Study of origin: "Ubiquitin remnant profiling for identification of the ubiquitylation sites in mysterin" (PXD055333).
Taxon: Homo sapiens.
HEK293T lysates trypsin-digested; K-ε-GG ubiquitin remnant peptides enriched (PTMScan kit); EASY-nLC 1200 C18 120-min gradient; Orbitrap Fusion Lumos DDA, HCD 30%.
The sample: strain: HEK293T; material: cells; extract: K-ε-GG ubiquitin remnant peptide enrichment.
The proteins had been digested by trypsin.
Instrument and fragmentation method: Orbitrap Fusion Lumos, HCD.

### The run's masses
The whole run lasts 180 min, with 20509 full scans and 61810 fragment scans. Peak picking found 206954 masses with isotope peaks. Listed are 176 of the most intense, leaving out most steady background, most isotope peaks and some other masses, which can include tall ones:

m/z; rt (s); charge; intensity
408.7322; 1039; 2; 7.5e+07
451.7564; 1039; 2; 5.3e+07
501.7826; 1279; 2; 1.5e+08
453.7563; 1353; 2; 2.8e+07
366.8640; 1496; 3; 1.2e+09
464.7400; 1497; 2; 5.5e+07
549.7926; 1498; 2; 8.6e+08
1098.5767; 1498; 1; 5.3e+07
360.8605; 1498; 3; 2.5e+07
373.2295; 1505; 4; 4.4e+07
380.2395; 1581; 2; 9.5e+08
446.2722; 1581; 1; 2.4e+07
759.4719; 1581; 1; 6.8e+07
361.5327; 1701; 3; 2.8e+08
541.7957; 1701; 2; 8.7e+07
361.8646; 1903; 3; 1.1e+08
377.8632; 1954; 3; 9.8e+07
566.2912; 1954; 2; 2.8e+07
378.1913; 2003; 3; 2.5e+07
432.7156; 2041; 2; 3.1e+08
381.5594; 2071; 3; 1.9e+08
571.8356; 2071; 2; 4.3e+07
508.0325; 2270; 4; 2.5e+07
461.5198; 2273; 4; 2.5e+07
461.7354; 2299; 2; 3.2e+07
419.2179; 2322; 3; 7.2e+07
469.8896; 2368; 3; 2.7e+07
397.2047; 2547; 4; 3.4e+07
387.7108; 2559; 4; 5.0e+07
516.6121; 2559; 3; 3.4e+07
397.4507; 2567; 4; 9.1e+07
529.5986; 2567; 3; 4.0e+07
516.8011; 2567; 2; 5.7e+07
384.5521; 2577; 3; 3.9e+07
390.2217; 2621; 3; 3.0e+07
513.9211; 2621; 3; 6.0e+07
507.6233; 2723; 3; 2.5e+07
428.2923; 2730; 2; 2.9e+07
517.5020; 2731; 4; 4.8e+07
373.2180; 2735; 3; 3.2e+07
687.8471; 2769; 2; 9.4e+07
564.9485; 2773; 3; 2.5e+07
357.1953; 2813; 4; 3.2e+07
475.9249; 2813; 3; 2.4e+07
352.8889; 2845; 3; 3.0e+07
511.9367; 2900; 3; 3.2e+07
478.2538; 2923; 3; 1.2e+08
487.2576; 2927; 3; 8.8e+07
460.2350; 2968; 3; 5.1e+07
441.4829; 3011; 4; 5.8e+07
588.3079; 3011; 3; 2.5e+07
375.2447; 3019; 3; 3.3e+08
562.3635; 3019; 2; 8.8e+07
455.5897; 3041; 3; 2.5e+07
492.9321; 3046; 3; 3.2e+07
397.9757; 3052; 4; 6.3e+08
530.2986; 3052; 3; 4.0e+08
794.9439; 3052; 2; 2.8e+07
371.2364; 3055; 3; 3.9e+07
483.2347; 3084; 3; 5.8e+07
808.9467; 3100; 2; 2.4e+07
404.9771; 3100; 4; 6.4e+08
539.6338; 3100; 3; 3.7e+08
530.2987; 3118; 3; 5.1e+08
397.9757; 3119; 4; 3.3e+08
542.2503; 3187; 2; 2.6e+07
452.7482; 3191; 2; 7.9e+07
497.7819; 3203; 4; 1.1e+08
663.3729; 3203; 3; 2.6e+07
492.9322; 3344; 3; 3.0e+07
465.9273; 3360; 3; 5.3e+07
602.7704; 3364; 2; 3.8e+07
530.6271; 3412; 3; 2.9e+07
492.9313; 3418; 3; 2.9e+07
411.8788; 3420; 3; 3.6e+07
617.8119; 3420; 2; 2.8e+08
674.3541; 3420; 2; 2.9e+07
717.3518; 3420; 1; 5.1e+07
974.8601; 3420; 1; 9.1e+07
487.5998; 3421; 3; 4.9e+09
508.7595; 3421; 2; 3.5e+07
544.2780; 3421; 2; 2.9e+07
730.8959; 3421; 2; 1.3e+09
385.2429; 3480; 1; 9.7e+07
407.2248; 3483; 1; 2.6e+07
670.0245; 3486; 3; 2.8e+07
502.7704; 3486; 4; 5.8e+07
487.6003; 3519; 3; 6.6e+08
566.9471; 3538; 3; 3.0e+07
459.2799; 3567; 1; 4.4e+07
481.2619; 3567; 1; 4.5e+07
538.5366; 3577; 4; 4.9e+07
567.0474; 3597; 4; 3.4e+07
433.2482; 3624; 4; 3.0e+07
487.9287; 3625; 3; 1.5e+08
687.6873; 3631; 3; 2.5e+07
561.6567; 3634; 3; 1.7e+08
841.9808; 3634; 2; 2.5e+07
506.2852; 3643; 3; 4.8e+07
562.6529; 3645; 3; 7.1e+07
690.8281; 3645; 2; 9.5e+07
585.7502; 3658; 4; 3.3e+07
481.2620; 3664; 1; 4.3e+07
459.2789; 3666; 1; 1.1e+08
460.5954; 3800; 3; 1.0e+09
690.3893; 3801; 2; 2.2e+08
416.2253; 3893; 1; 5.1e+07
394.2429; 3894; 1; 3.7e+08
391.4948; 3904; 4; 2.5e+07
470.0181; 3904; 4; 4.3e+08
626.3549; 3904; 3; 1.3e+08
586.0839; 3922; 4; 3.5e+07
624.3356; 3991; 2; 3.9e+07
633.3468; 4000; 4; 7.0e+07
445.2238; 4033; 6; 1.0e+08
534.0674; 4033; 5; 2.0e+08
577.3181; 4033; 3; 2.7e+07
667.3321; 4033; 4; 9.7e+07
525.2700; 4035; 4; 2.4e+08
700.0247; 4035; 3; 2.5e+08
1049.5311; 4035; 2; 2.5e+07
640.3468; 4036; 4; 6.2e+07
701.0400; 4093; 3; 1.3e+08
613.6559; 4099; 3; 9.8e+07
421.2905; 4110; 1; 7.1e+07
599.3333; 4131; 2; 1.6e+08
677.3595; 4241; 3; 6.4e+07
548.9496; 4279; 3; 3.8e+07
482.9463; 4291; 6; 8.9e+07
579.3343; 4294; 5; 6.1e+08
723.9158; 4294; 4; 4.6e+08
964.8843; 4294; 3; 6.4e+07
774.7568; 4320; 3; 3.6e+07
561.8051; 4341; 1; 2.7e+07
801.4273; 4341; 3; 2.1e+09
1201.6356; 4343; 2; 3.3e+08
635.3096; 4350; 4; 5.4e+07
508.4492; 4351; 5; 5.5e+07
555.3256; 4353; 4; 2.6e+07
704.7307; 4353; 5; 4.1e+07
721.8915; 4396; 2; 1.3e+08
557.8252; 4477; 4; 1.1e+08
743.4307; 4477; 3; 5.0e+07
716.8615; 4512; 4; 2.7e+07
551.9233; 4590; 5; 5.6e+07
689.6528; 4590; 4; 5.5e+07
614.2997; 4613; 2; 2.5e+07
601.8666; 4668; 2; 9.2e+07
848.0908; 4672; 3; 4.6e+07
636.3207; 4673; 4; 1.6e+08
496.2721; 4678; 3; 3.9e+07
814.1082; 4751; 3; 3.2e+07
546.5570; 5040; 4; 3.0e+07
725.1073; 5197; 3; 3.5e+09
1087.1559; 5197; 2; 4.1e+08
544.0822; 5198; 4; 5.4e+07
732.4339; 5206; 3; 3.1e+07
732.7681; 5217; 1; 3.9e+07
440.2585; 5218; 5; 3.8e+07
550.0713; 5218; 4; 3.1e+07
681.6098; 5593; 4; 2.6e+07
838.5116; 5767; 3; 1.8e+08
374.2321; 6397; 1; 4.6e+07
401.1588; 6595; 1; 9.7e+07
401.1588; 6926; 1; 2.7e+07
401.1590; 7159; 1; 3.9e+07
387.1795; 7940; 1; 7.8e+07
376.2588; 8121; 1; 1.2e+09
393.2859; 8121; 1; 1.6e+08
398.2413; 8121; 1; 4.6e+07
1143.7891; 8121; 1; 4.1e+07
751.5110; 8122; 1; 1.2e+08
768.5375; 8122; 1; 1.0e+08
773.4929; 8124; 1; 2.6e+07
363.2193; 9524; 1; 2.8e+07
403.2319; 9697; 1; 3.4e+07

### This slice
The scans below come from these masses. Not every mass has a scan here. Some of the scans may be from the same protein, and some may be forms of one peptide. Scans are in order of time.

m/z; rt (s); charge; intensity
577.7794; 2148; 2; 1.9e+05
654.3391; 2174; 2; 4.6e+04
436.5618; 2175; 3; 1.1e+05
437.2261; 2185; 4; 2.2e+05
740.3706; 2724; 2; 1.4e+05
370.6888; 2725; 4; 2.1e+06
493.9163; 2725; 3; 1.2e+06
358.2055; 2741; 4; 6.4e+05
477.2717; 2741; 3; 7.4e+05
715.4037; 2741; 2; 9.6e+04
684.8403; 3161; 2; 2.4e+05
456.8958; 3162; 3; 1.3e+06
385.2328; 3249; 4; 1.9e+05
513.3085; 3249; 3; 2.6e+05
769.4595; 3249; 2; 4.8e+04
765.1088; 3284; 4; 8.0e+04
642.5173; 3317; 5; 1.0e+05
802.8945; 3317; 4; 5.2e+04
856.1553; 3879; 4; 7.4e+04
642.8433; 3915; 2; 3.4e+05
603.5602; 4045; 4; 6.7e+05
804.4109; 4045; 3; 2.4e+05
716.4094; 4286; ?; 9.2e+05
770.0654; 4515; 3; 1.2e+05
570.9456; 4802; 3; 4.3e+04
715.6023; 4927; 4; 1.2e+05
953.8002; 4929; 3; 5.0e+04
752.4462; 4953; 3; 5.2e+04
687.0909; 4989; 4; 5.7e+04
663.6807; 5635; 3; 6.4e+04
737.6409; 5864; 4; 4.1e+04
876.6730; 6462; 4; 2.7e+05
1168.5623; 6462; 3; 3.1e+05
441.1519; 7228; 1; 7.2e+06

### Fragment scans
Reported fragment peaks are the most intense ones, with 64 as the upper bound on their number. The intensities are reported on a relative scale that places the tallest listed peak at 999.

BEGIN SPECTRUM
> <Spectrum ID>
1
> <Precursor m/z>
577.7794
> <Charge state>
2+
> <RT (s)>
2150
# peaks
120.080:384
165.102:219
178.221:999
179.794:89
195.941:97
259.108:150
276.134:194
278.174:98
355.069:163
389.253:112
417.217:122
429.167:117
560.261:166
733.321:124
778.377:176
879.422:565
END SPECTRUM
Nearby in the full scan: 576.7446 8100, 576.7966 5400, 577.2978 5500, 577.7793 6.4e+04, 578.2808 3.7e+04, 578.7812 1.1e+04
Assignments:
120.080  Imm-F
259.108  b2-NH3
276.134  b2
389.253  y2
778.377  y5
879.422  y6
Assignment: FQTMEEK[GG]K
Certainty: 70%
Other contenders: FQTMEEKK[GG] (confidence 15%)

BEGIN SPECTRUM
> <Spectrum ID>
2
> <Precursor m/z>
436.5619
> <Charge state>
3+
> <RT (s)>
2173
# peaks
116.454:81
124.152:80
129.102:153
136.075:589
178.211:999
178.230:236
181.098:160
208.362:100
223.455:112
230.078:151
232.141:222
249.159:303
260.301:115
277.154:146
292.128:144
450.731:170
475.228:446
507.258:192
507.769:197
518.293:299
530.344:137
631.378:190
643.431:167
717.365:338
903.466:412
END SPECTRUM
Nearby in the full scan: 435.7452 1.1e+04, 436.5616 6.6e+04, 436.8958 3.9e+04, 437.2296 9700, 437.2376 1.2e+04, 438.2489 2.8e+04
Assignments:
136.075  Imm-Y
181.098  y3++
232.141  y2
249.159  a2
277.154  b2
292.128  int(YQ)
475.228  y4
507.258  y8-H2O++
717.365  y5
903.466  y7
Assignment: IYQSVK[GG]NEGR
Certainty: 99%

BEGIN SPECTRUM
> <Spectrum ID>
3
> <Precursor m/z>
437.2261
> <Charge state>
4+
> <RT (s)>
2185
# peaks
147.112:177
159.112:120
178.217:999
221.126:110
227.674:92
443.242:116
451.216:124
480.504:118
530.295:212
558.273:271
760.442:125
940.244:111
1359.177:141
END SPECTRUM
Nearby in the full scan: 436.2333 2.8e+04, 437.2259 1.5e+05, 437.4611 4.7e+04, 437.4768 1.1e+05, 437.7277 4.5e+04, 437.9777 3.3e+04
Assignments:
147.112  y1
443.242  b3
530.295  y8++
558.273  b4
Assignment: KWQDEDGK[GG]KQLEK
Certainty: 45%
Other contenders: KWQDEDGKK[GG]QLEK (confidence 45%)

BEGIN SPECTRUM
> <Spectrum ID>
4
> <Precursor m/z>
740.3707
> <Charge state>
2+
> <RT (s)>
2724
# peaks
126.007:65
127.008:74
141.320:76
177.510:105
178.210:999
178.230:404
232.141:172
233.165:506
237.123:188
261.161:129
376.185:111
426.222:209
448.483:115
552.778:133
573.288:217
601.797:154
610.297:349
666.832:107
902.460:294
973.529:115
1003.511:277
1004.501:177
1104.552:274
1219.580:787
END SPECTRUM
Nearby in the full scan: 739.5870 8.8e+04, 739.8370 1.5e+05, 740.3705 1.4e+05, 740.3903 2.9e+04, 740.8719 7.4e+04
Assignments:
232.141  y2
233.165  a2
261.161  b2
376.185  b3
426.222  y4
552.778  y9++
573.288  y5
610.297  y10++
666.832  y11++
902.460  y7
1003.511  y8
1104.552  y9
1219.580  y10
Assignment: FIDTTSK[GG]FGHGR
Certainty: 99%

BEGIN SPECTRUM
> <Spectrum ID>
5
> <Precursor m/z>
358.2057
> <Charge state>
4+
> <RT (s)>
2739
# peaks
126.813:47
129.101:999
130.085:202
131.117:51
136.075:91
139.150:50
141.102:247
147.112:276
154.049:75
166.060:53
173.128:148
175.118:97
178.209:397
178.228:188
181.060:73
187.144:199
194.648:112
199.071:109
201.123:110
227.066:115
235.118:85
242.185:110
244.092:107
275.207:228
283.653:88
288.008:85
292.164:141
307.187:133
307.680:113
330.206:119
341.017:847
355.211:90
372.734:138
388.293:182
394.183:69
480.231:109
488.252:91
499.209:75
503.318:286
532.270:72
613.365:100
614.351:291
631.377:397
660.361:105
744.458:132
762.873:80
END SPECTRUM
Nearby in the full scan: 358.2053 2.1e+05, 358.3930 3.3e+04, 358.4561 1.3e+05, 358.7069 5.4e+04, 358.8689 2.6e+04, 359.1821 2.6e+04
Assignments:
129.101  y1-H2O
130.085  y1-NH3
147.112  y1
194.648  y3++
227.066  b2-NH3
244.092  b2
275.207  y2
307.187  y5-H2O++
307.680  y5-NH3++
372.734  y6++
388.293  y3
503.318  y4
613.365  y5-H2O
614.351  y5-NH3
631.377  y5
744.458  y6
Assignment: QDK[GG]SIIQDLKK
Certainty: 99%

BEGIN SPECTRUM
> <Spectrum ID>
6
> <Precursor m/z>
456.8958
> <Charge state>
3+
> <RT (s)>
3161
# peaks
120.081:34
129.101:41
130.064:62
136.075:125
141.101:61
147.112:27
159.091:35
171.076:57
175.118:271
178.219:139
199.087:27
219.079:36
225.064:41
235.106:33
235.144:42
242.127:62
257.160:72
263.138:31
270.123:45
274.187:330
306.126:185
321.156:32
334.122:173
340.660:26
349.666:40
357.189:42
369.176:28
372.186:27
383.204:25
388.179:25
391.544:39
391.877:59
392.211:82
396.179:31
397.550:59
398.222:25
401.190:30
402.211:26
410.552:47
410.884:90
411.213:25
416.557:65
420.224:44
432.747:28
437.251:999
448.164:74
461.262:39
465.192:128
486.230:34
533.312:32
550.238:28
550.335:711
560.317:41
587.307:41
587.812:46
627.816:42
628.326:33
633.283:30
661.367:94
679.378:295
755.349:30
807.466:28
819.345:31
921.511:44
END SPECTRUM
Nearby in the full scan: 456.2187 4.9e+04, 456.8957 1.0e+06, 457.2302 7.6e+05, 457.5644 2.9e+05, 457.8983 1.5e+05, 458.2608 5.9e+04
Assignments:
136.075  Imm-Y
159.091  Imm-W
175.118  y1
235.144  int(YV-CO)
257.160  y2-NH3
263.138  int(YV)
270.123  b2-CH4SO
274.187  y2
306.126  a2
334.122  b2
357.189  int(NK[GG])
372.186  int(K[GG]E)
420.224  y3-NH3
437.251  y3
448.164  b3
461.262  y6++
486.230  int(NK[GG]E)
533.312  y4-NH3
550.335  y4
661.367  y5-H2O
679.378  y5
755.349  b5-CH4SO
819.345  b5
921.511  y6
Assignment: M[Oxidation]WNK[GG]ELYVR
Certainty: 99%

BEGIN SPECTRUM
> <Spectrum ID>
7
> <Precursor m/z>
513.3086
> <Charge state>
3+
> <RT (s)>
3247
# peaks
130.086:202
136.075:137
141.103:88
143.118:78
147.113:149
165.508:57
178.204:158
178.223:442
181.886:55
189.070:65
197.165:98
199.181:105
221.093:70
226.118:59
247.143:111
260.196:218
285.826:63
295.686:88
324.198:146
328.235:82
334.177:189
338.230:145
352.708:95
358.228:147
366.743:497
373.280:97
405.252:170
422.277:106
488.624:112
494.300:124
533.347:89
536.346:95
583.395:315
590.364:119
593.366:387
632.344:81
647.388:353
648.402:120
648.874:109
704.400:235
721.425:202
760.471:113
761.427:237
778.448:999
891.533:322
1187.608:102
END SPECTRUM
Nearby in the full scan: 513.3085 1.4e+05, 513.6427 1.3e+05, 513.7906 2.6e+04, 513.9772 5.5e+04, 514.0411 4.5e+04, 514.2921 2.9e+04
Assignments:
130.086  y1-NH3
136.075  Imm-Y
147.113  y1
221.093  int(GY)
260.196  y2
324.198  b4++
334.177  int(GYL)
352.708  y6-NH3++
373.280  y3
405.252  b3
536.346  y4
593.366  y5
647.388  b4
648.874  y10++
704.400  y6-NH3
721.425  y6
760.471  b5
761.427  y7-NH3
778.448  y7
891.533  y8
Assignment: KIYK[GG]IGQGYLIK
Certainty: 98%

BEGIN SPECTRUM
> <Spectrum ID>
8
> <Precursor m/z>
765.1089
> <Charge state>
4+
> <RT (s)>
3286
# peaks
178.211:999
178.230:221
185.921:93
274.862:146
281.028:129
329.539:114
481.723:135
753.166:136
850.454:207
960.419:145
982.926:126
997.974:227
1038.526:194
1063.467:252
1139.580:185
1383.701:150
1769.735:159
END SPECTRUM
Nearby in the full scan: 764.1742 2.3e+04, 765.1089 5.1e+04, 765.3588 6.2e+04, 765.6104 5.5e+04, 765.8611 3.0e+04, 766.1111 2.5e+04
Assignments:
850.454  y6
997.974  y17++
1038.526  y8
1063.467  b8
1139.580  y9
Assignment: KMSEHYWTPQSNVSNETSTGK[GG]TFQR
Certainty: 60%

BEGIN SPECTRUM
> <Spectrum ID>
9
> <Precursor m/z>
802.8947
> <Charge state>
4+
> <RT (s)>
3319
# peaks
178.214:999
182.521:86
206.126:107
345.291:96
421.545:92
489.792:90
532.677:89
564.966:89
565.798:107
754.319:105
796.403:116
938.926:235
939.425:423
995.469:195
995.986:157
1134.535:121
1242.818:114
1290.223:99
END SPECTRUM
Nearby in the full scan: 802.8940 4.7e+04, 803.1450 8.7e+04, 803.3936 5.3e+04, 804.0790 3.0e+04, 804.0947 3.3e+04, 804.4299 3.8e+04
Assignments:
565.798  b12-H2O++
938.926  y15++
939.425  y15++ M+1
995.469  y16++
1134.535  y9
Assignment: IILNSHSPAGSAAISQQDFHPK[GG]C[Carbamidomethyl]STANSR
Certainty: 60%

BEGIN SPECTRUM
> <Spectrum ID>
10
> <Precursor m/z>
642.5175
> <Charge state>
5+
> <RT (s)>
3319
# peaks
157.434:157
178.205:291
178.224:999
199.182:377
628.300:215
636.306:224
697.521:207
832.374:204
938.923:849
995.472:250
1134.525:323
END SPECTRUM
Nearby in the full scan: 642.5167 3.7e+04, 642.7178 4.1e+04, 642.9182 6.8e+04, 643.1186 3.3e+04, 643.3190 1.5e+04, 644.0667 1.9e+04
Assignments:
199.182  a2
636.306  y10++
938.923  y15++
995.472  y16++
1134.525  y9
Assignment: IILNSHSPAGSAAISQQDFHPK[GG]C[Carbamidomethyl]STANSR
Certainty: 60%

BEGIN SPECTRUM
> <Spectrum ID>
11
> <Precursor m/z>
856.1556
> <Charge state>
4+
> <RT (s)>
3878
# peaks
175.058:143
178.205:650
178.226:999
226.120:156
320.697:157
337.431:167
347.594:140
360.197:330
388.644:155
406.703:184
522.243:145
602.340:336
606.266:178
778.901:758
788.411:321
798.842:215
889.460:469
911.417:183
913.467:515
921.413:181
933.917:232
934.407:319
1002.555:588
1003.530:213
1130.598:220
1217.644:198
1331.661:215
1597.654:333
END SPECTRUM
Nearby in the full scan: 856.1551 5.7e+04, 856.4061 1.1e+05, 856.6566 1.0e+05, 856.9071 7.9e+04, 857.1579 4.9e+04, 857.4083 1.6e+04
Assignments:
226.120  int(PQ)
360.197  y3
602.340  y4
606.266  b5
778.901  y12++
788.411  y5
798.842  b14++
889.460  y6
913.467  y15++
1002.555  y7
1130.598  y8
1217.644  y9
1331.661  y10
Assignment: MPTFESEETKDTEAPTAPQNSQLTWK[GG]QGR
Certainty: 90%

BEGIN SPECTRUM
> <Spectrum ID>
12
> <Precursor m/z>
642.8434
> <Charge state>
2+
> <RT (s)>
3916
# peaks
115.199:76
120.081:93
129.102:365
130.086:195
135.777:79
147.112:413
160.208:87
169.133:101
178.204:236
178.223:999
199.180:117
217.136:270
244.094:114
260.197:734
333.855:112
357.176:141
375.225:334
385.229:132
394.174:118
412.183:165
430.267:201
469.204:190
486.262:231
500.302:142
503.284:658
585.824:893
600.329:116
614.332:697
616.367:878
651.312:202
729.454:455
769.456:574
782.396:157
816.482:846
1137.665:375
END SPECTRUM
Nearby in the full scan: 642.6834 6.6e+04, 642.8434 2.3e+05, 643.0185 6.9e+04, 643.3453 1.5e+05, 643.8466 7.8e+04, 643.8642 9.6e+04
Assignments:
129.102  y1-H2O
130.086  y1-NH3
147.112  y1
244.094  int(QD)
260.197  y2
357.176  int(IQD)
375.225  y3
469.204  b3
486.262  y4-NH3
503.284  y4
616.367  y5
651.312  b5-H2O
729.454  y6
782.396  b6
816.482  y7
Assignment: [Gln->pyro-Glu]-QDK[GG]SIIQDLK
Certainty: 99%

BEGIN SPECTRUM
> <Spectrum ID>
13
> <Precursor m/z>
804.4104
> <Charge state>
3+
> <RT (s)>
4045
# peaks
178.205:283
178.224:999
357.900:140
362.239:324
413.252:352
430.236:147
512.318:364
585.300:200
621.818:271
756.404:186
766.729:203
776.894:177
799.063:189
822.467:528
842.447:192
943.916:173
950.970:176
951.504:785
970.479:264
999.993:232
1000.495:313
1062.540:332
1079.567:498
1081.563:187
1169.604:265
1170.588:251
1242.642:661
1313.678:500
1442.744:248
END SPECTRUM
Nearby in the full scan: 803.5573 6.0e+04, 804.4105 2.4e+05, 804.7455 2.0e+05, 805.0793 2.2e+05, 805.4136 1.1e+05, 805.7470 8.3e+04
Assignments:
362.239  y3
413.252  b3
512.318  b4
585.300  b10++
621.818  y10++
776.894  y13-NH3++
822.467  y7
842.447  b7
951.504  y8
970.479  b8
999.993  y17++
1000.495  y17++ M+1
1062.540  y9-NH3
1079.567  y9
1169.604  b10
1242.642  y10
1313.678  y11
Assignment: K[GG]GIVDQSQQAYQEAFEISKK
Certainty: 99%

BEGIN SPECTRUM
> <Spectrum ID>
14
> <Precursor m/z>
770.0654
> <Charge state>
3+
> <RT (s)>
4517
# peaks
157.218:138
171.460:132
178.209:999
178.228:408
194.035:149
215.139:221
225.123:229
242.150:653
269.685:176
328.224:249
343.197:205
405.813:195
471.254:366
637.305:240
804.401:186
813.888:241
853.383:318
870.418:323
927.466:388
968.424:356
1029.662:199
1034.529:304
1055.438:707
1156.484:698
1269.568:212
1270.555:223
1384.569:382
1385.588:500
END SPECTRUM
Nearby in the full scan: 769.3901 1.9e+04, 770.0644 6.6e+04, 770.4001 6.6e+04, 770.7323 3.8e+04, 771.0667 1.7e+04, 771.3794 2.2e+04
Assignments:
215.139  int(TI)
225.123  b2-NH3
242.150  b2
328.224  int(TII)
343.197  b3
471.254  int(LK[GG]D)
637.305  y5
853.383  y7
870.418  y14++
1055.438  y9
1156.484  y10
1269.568  y11
Assignment: IQTIILK[GG]DITSDSENSNFR
Certainty: 99%

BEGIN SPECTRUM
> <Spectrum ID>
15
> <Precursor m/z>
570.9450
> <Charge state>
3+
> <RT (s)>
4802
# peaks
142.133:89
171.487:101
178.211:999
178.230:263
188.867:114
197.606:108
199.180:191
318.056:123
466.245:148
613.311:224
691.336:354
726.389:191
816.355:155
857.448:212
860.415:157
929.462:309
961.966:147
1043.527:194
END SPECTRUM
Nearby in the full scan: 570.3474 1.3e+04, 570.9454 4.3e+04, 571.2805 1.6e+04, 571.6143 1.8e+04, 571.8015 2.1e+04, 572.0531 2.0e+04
Assignments:
466.245  y3
613.311  y4
691.336  b5
726.389  y5
857.448  y6
Assignment: RYWNAYMLFYQR
Certainty: 90%

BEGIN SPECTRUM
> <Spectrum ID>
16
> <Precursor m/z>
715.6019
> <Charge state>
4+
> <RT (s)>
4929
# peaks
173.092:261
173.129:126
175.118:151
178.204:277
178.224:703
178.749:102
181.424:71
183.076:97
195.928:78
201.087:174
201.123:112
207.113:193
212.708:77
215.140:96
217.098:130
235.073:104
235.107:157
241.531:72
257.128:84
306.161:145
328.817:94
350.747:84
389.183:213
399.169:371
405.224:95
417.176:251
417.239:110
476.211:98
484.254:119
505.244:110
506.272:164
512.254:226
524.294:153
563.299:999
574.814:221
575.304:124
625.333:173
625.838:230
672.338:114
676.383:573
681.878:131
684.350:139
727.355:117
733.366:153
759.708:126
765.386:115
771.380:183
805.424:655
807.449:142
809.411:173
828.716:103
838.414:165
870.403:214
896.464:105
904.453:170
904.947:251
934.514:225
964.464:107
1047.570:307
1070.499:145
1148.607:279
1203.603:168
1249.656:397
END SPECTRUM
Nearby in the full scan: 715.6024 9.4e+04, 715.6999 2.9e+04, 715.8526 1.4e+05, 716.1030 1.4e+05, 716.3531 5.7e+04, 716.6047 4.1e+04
Assignments:
173.092  a2
173.129  int(SL-CO)
175.118  y1
183.076  b2-H2O
201.087  b2
201.123  int(SL)
207.113  int(FS-CO)
215.140  int(TI)
217.098  int(FS-H2O)
235.107  int(FS)
306.161  y2
389.183  int(GTVM)
405.224  y3
417.176  b4-H2O
505.244  int(FDK[GG])
506.272  y4
524.294  y8++
563.299  y5
574.814  y9++
625.333  y10++
625.838  y10++ M+1
676.383  y6
681.878  y11++
771.380  y19+++
805.424  y7
809.411  y14-H2O++
838.414  y15-NH3++
904.453  y16++
904.947  y16++ M+1
1047.570  y8
1148.607  y9
1249.656  y10
Assignment: EAFSLFDK[GG]DGDGTITTK[GG]ELGTVMR
Certainty: 85%

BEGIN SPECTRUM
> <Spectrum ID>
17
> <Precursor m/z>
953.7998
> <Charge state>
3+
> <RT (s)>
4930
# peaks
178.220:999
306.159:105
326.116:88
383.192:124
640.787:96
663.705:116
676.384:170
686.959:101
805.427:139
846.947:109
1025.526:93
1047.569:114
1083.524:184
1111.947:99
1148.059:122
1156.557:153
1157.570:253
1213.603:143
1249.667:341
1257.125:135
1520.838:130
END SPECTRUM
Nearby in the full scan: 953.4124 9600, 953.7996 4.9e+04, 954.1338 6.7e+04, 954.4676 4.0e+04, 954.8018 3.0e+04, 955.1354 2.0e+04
Same neutral mass and time as scan 16, whose y2, y6, y7, y8 and y10 are here too. So this is probably the same peptide, although on its own this scan gives no match.
Assignments: none made
Assignment: unidentified

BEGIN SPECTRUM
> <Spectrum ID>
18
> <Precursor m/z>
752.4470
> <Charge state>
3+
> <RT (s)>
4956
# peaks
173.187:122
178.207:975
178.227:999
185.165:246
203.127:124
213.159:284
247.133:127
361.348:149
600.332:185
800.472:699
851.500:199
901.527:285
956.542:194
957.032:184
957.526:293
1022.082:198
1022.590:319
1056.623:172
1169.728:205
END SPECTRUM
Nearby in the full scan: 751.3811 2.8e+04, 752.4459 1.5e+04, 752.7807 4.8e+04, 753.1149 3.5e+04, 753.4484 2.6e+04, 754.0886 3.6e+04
Assignments:
185.165  a2
213.159  b2
800.472  y13++
901.527  y15++
956.542  y16-H2O++
957.032  y16-NH3++
957.526  y16-NH3++ M+1
1022.082  y17++
1022.590  y17++ M+1
1056.623  y8
Assignment: VLLQTTPPHVIGQLDK[GG]LIR
Certainty: 60%

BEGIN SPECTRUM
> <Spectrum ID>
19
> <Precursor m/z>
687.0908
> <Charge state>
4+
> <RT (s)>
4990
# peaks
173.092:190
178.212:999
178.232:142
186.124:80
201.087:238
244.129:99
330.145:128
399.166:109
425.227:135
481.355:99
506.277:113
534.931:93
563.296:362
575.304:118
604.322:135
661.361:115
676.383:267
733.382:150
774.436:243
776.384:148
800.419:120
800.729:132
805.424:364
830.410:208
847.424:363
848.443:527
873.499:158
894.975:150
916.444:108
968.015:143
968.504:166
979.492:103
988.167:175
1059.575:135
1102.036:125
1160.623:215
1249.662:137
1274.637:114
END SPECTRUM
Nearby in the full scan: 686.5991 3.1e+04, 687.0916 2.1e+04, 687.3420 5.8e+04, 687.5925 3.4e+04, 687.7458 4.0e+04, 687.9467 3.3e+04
Compared with scan 16, the neutral mass is about 114.04 Da lighter. Recurring here: that scan's b2, y4, y5, y6, y7 and y10.
Assignments:
173.092  a2
201.087  b2
330.145  b3-H2O
506.277  y4
563.296  y5
676.383  y6
805.424  y7
968.504  y17++
1249.662  y10
Assignment: EAFSLFDKDGDGTITTK[GG]ELGTVMR
Certainty: 55%
Other contenders: EAFSLFDK[GG]DGDGTITTKELGTVMR (confidence 35%)

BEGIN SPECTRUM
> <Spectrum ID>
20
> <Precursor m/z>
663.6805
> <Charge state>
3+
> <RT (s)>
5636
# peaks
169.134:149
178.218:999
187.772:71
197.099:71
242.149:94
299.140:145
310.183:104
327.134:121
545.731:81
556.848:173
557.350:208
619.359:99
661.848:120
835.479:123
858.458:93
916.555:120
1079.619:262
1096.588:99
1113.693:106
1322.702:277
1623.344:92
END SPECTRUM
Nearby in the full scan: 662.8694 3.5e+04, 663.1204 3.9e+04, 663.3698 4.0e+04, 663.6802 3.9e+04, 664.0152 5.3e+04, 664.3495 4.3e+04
Assignments:
242.149  b2
661.848  y9++
835.479  y5
1096.588  y7
Assignment: LQYYVPENFWK[GG]IFK
Certainty: 80%
Other contenders: LQYYVPENFWKIFK[GG] (confidence 5%)

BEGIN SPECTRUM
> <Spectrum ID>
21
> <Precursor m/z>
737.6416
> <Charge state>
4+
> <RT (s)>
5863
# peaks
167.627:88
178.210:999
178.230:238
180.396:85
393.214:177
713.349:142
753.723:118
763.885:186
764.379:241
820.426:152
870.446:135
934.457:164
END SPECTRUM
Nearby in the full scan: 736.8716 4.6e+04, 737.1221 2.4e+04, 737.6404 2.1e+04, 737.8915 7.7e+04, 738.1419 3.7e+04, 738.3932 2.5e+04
Assignments:
393.214  b4-H2O
713.349  y12++
763.885  y13++
820.426  y14++
934.457  y8
Assignment: EPALLSK[GG]QDIVLTTYNILTHDYGTK
Certainty: 60%

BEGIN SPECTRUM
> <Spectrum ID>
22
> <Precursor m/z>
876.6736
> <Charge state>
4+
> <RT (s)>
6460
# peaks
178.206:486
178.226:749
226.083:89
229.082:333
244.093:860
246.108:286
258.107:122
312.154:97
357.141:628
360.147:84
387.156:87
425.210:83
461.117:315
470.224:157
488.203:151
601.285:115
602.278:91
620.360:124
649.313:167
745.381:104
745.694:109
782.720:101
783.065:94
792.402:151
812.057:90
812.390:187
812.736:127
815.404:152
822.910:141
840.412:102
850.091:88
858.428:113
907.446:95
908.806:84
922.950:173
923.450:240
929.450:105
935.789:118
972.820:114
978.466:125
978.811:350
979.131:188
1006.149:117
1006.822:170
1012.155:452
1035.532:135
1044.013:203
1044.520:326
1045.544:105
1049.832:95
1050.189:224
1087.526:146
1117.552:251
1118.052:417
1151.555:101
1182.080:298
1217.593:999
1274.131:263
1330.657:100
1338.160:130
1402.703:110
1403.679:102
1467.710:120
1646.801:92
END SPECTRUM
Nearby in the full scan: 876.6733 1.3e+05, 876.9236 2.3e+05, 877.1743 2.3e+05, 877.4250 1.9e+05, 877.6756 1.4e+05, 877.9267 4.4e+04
Assignments:
229.082  b2
244.093  int(DQ)
258.107  int(EQ)
357.141  b3
470.224  b4
620.360  y6
649.313  y12++
792.402  y8
812.057  y21+++
812.390  y21+++ M+1
822.910  y15++
858.428  y16++
907.446  y9
922.950  y17++
923.450  y17++ M+1
978.466  y25+++
1012.155  y26+++
1035.532  y10
1044.013  y18++
1044.520  y18++ M+1
1117.552  y19++
1118.052  y19++ M+1
1182.080  y20++
1217.593  y21++
1274.131  y22++
1338.160  y23++
Assignment: [Acetyl]-ADQLTEEQIAEFK[GG]EAFSLFDKDGDGTITTK
Certainty: 99%

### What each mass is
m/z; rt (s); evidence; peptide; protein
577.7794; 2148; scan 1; FQTMEEK[GG]K (site uncertain); RPL3
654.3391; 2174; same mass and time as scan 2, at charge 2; IYQSVK[GG]NEGR; HLTF
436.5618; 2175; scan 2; IYQSVK[GG]NEGR; HLTF
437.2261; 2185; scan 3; KWQDEDGK[GG]KQLEK (site uncertain); RPL3
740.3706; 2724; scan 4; FIDTTSK[GG]FGHGR; RPL3 (or a close relative)
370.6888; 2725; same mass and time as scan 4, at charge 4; FIDTTSK[GG]FGHGR; RPL3 (or a close relative)
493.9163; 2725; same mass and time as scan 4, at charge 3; FIDTTSK[GG]FGHGR; RPL3 (or a close relative)
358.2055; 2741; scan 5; QDK[GG]SIIQDLKK; USP24
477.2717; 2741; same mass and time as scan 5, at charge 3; QDK[GG]SIIQDLKK; USP24
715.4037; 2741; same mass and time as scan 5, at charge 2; QDK[GG]SIIQDLKK; USP24
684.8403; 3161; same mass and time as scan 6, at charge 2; M[Oxidation]WNK[GG]ELYVR; USP24
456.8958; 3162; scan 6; M[Oxidation]WNK[GG]ELYVR; USP24
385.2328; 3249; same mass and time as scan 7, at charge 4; KIYK[GG]IGQGYLIK; RPL3
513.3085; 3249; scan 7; KIYK[GG]IGQGYLIK; RPL3
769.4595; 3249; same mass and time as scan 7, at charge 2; KIYK[GG]IGQGYLIK; RPL3
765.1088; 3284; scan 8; KMSEHYWTPQSNVSNETSTGK[GG]TFQR (uncertain); USP24, if the peptide is right
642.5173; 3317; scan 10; IILNSHSPAGSAAISQQDFHPK[GG]C[Carbamidomethyl]STANSR (uncertain); USP24, if the peptide is right
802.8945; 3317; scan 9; IILNSHSPAGSAAISQQDFHPK[GG]C[Carbamidomethyl]STANSR (uncertain); USP24, if the peptide is right
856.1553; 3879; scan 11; MPTFESEETKDTEAPTAPQNSQLTWK[GG]QGR; STRN3
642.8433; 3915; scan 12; [Gln->pyro-Glu]-QDK[GG]SIIQDLK; USP24
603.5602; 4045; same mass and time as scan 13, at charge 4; K[GG]GIVDQSQQAYQEAFEISKK; YWHAZ
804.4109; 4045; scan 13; K[GG]GIVDQSQQAYQEAFEISKK; YWHAZ
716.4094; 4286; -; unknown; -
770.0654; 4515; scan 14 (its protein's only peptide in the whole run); IQTIILK[GG]DITSDSENSNFR; FAS (rests on one peptide)
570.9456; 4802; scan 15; RYWNAYMLFYQR; USP24
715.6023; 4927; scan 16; EAFSLFDK[GG]DGDGTITTK[GG]ELGTVMR; CALM1
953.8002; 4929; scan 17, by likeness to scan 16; EAFSLFDK[GG]DGDGTITTK[GG]ELGTVMR; CALM1
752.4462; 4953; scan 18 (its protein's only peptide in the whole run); VLLQTTPPHVIGQLDK[GG]LIR (uncertain); SLC30A6, if the peptide is right (rests on one peptide)
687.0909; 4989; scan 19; EAFSLFDKDGDGTITTK[GG]ELGTVMR (site uncertain); CALM1
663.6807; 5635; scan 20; LQYYVPENFWK[GG]IFK (site uncertain); USP24
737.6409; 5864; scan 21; EPALLSK[GG]QDIVLTTYNILTHDYGTK (uncertain); HLTF, if the peptide is right
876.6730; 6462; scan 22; [Acetyl]-ADQLTEEQIAEFK[GG]EAFSLFDKDGDGTITTK; CALM1
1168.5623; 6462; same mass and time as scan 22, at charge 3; [Acetyl]-ADQLTEEQIAEFK[GG]EAFSLFDKDGDGTITTK; CALM1
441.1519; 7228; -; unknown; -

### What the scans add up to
- Scans 1, 3, 4 and 7: 4 peptides of Large ribosomal subunit protein uL3 (RPL3, P39023). These scans cover residues 136-148, 283-294 and 367-386 of its 403 residues. 1 of the peptides could also come from a close relative.
- Scans 5, 6, 12, 15 and 20: 5 peptides of Ubiquitin carboxyl-terminal hydrolase 24 (USP24, Q9UPU5). These scans cover residues 654-664, 1747-1769 and 2030-2041 of its 2620 residues. Scans 8, 9 and 10 may belong here too.
- Scans 16, 19 and 22: 2 peptides of Calmodulin-1 (CALM1, P0DP23). These scans cover residues 2-38 of its 149 residues.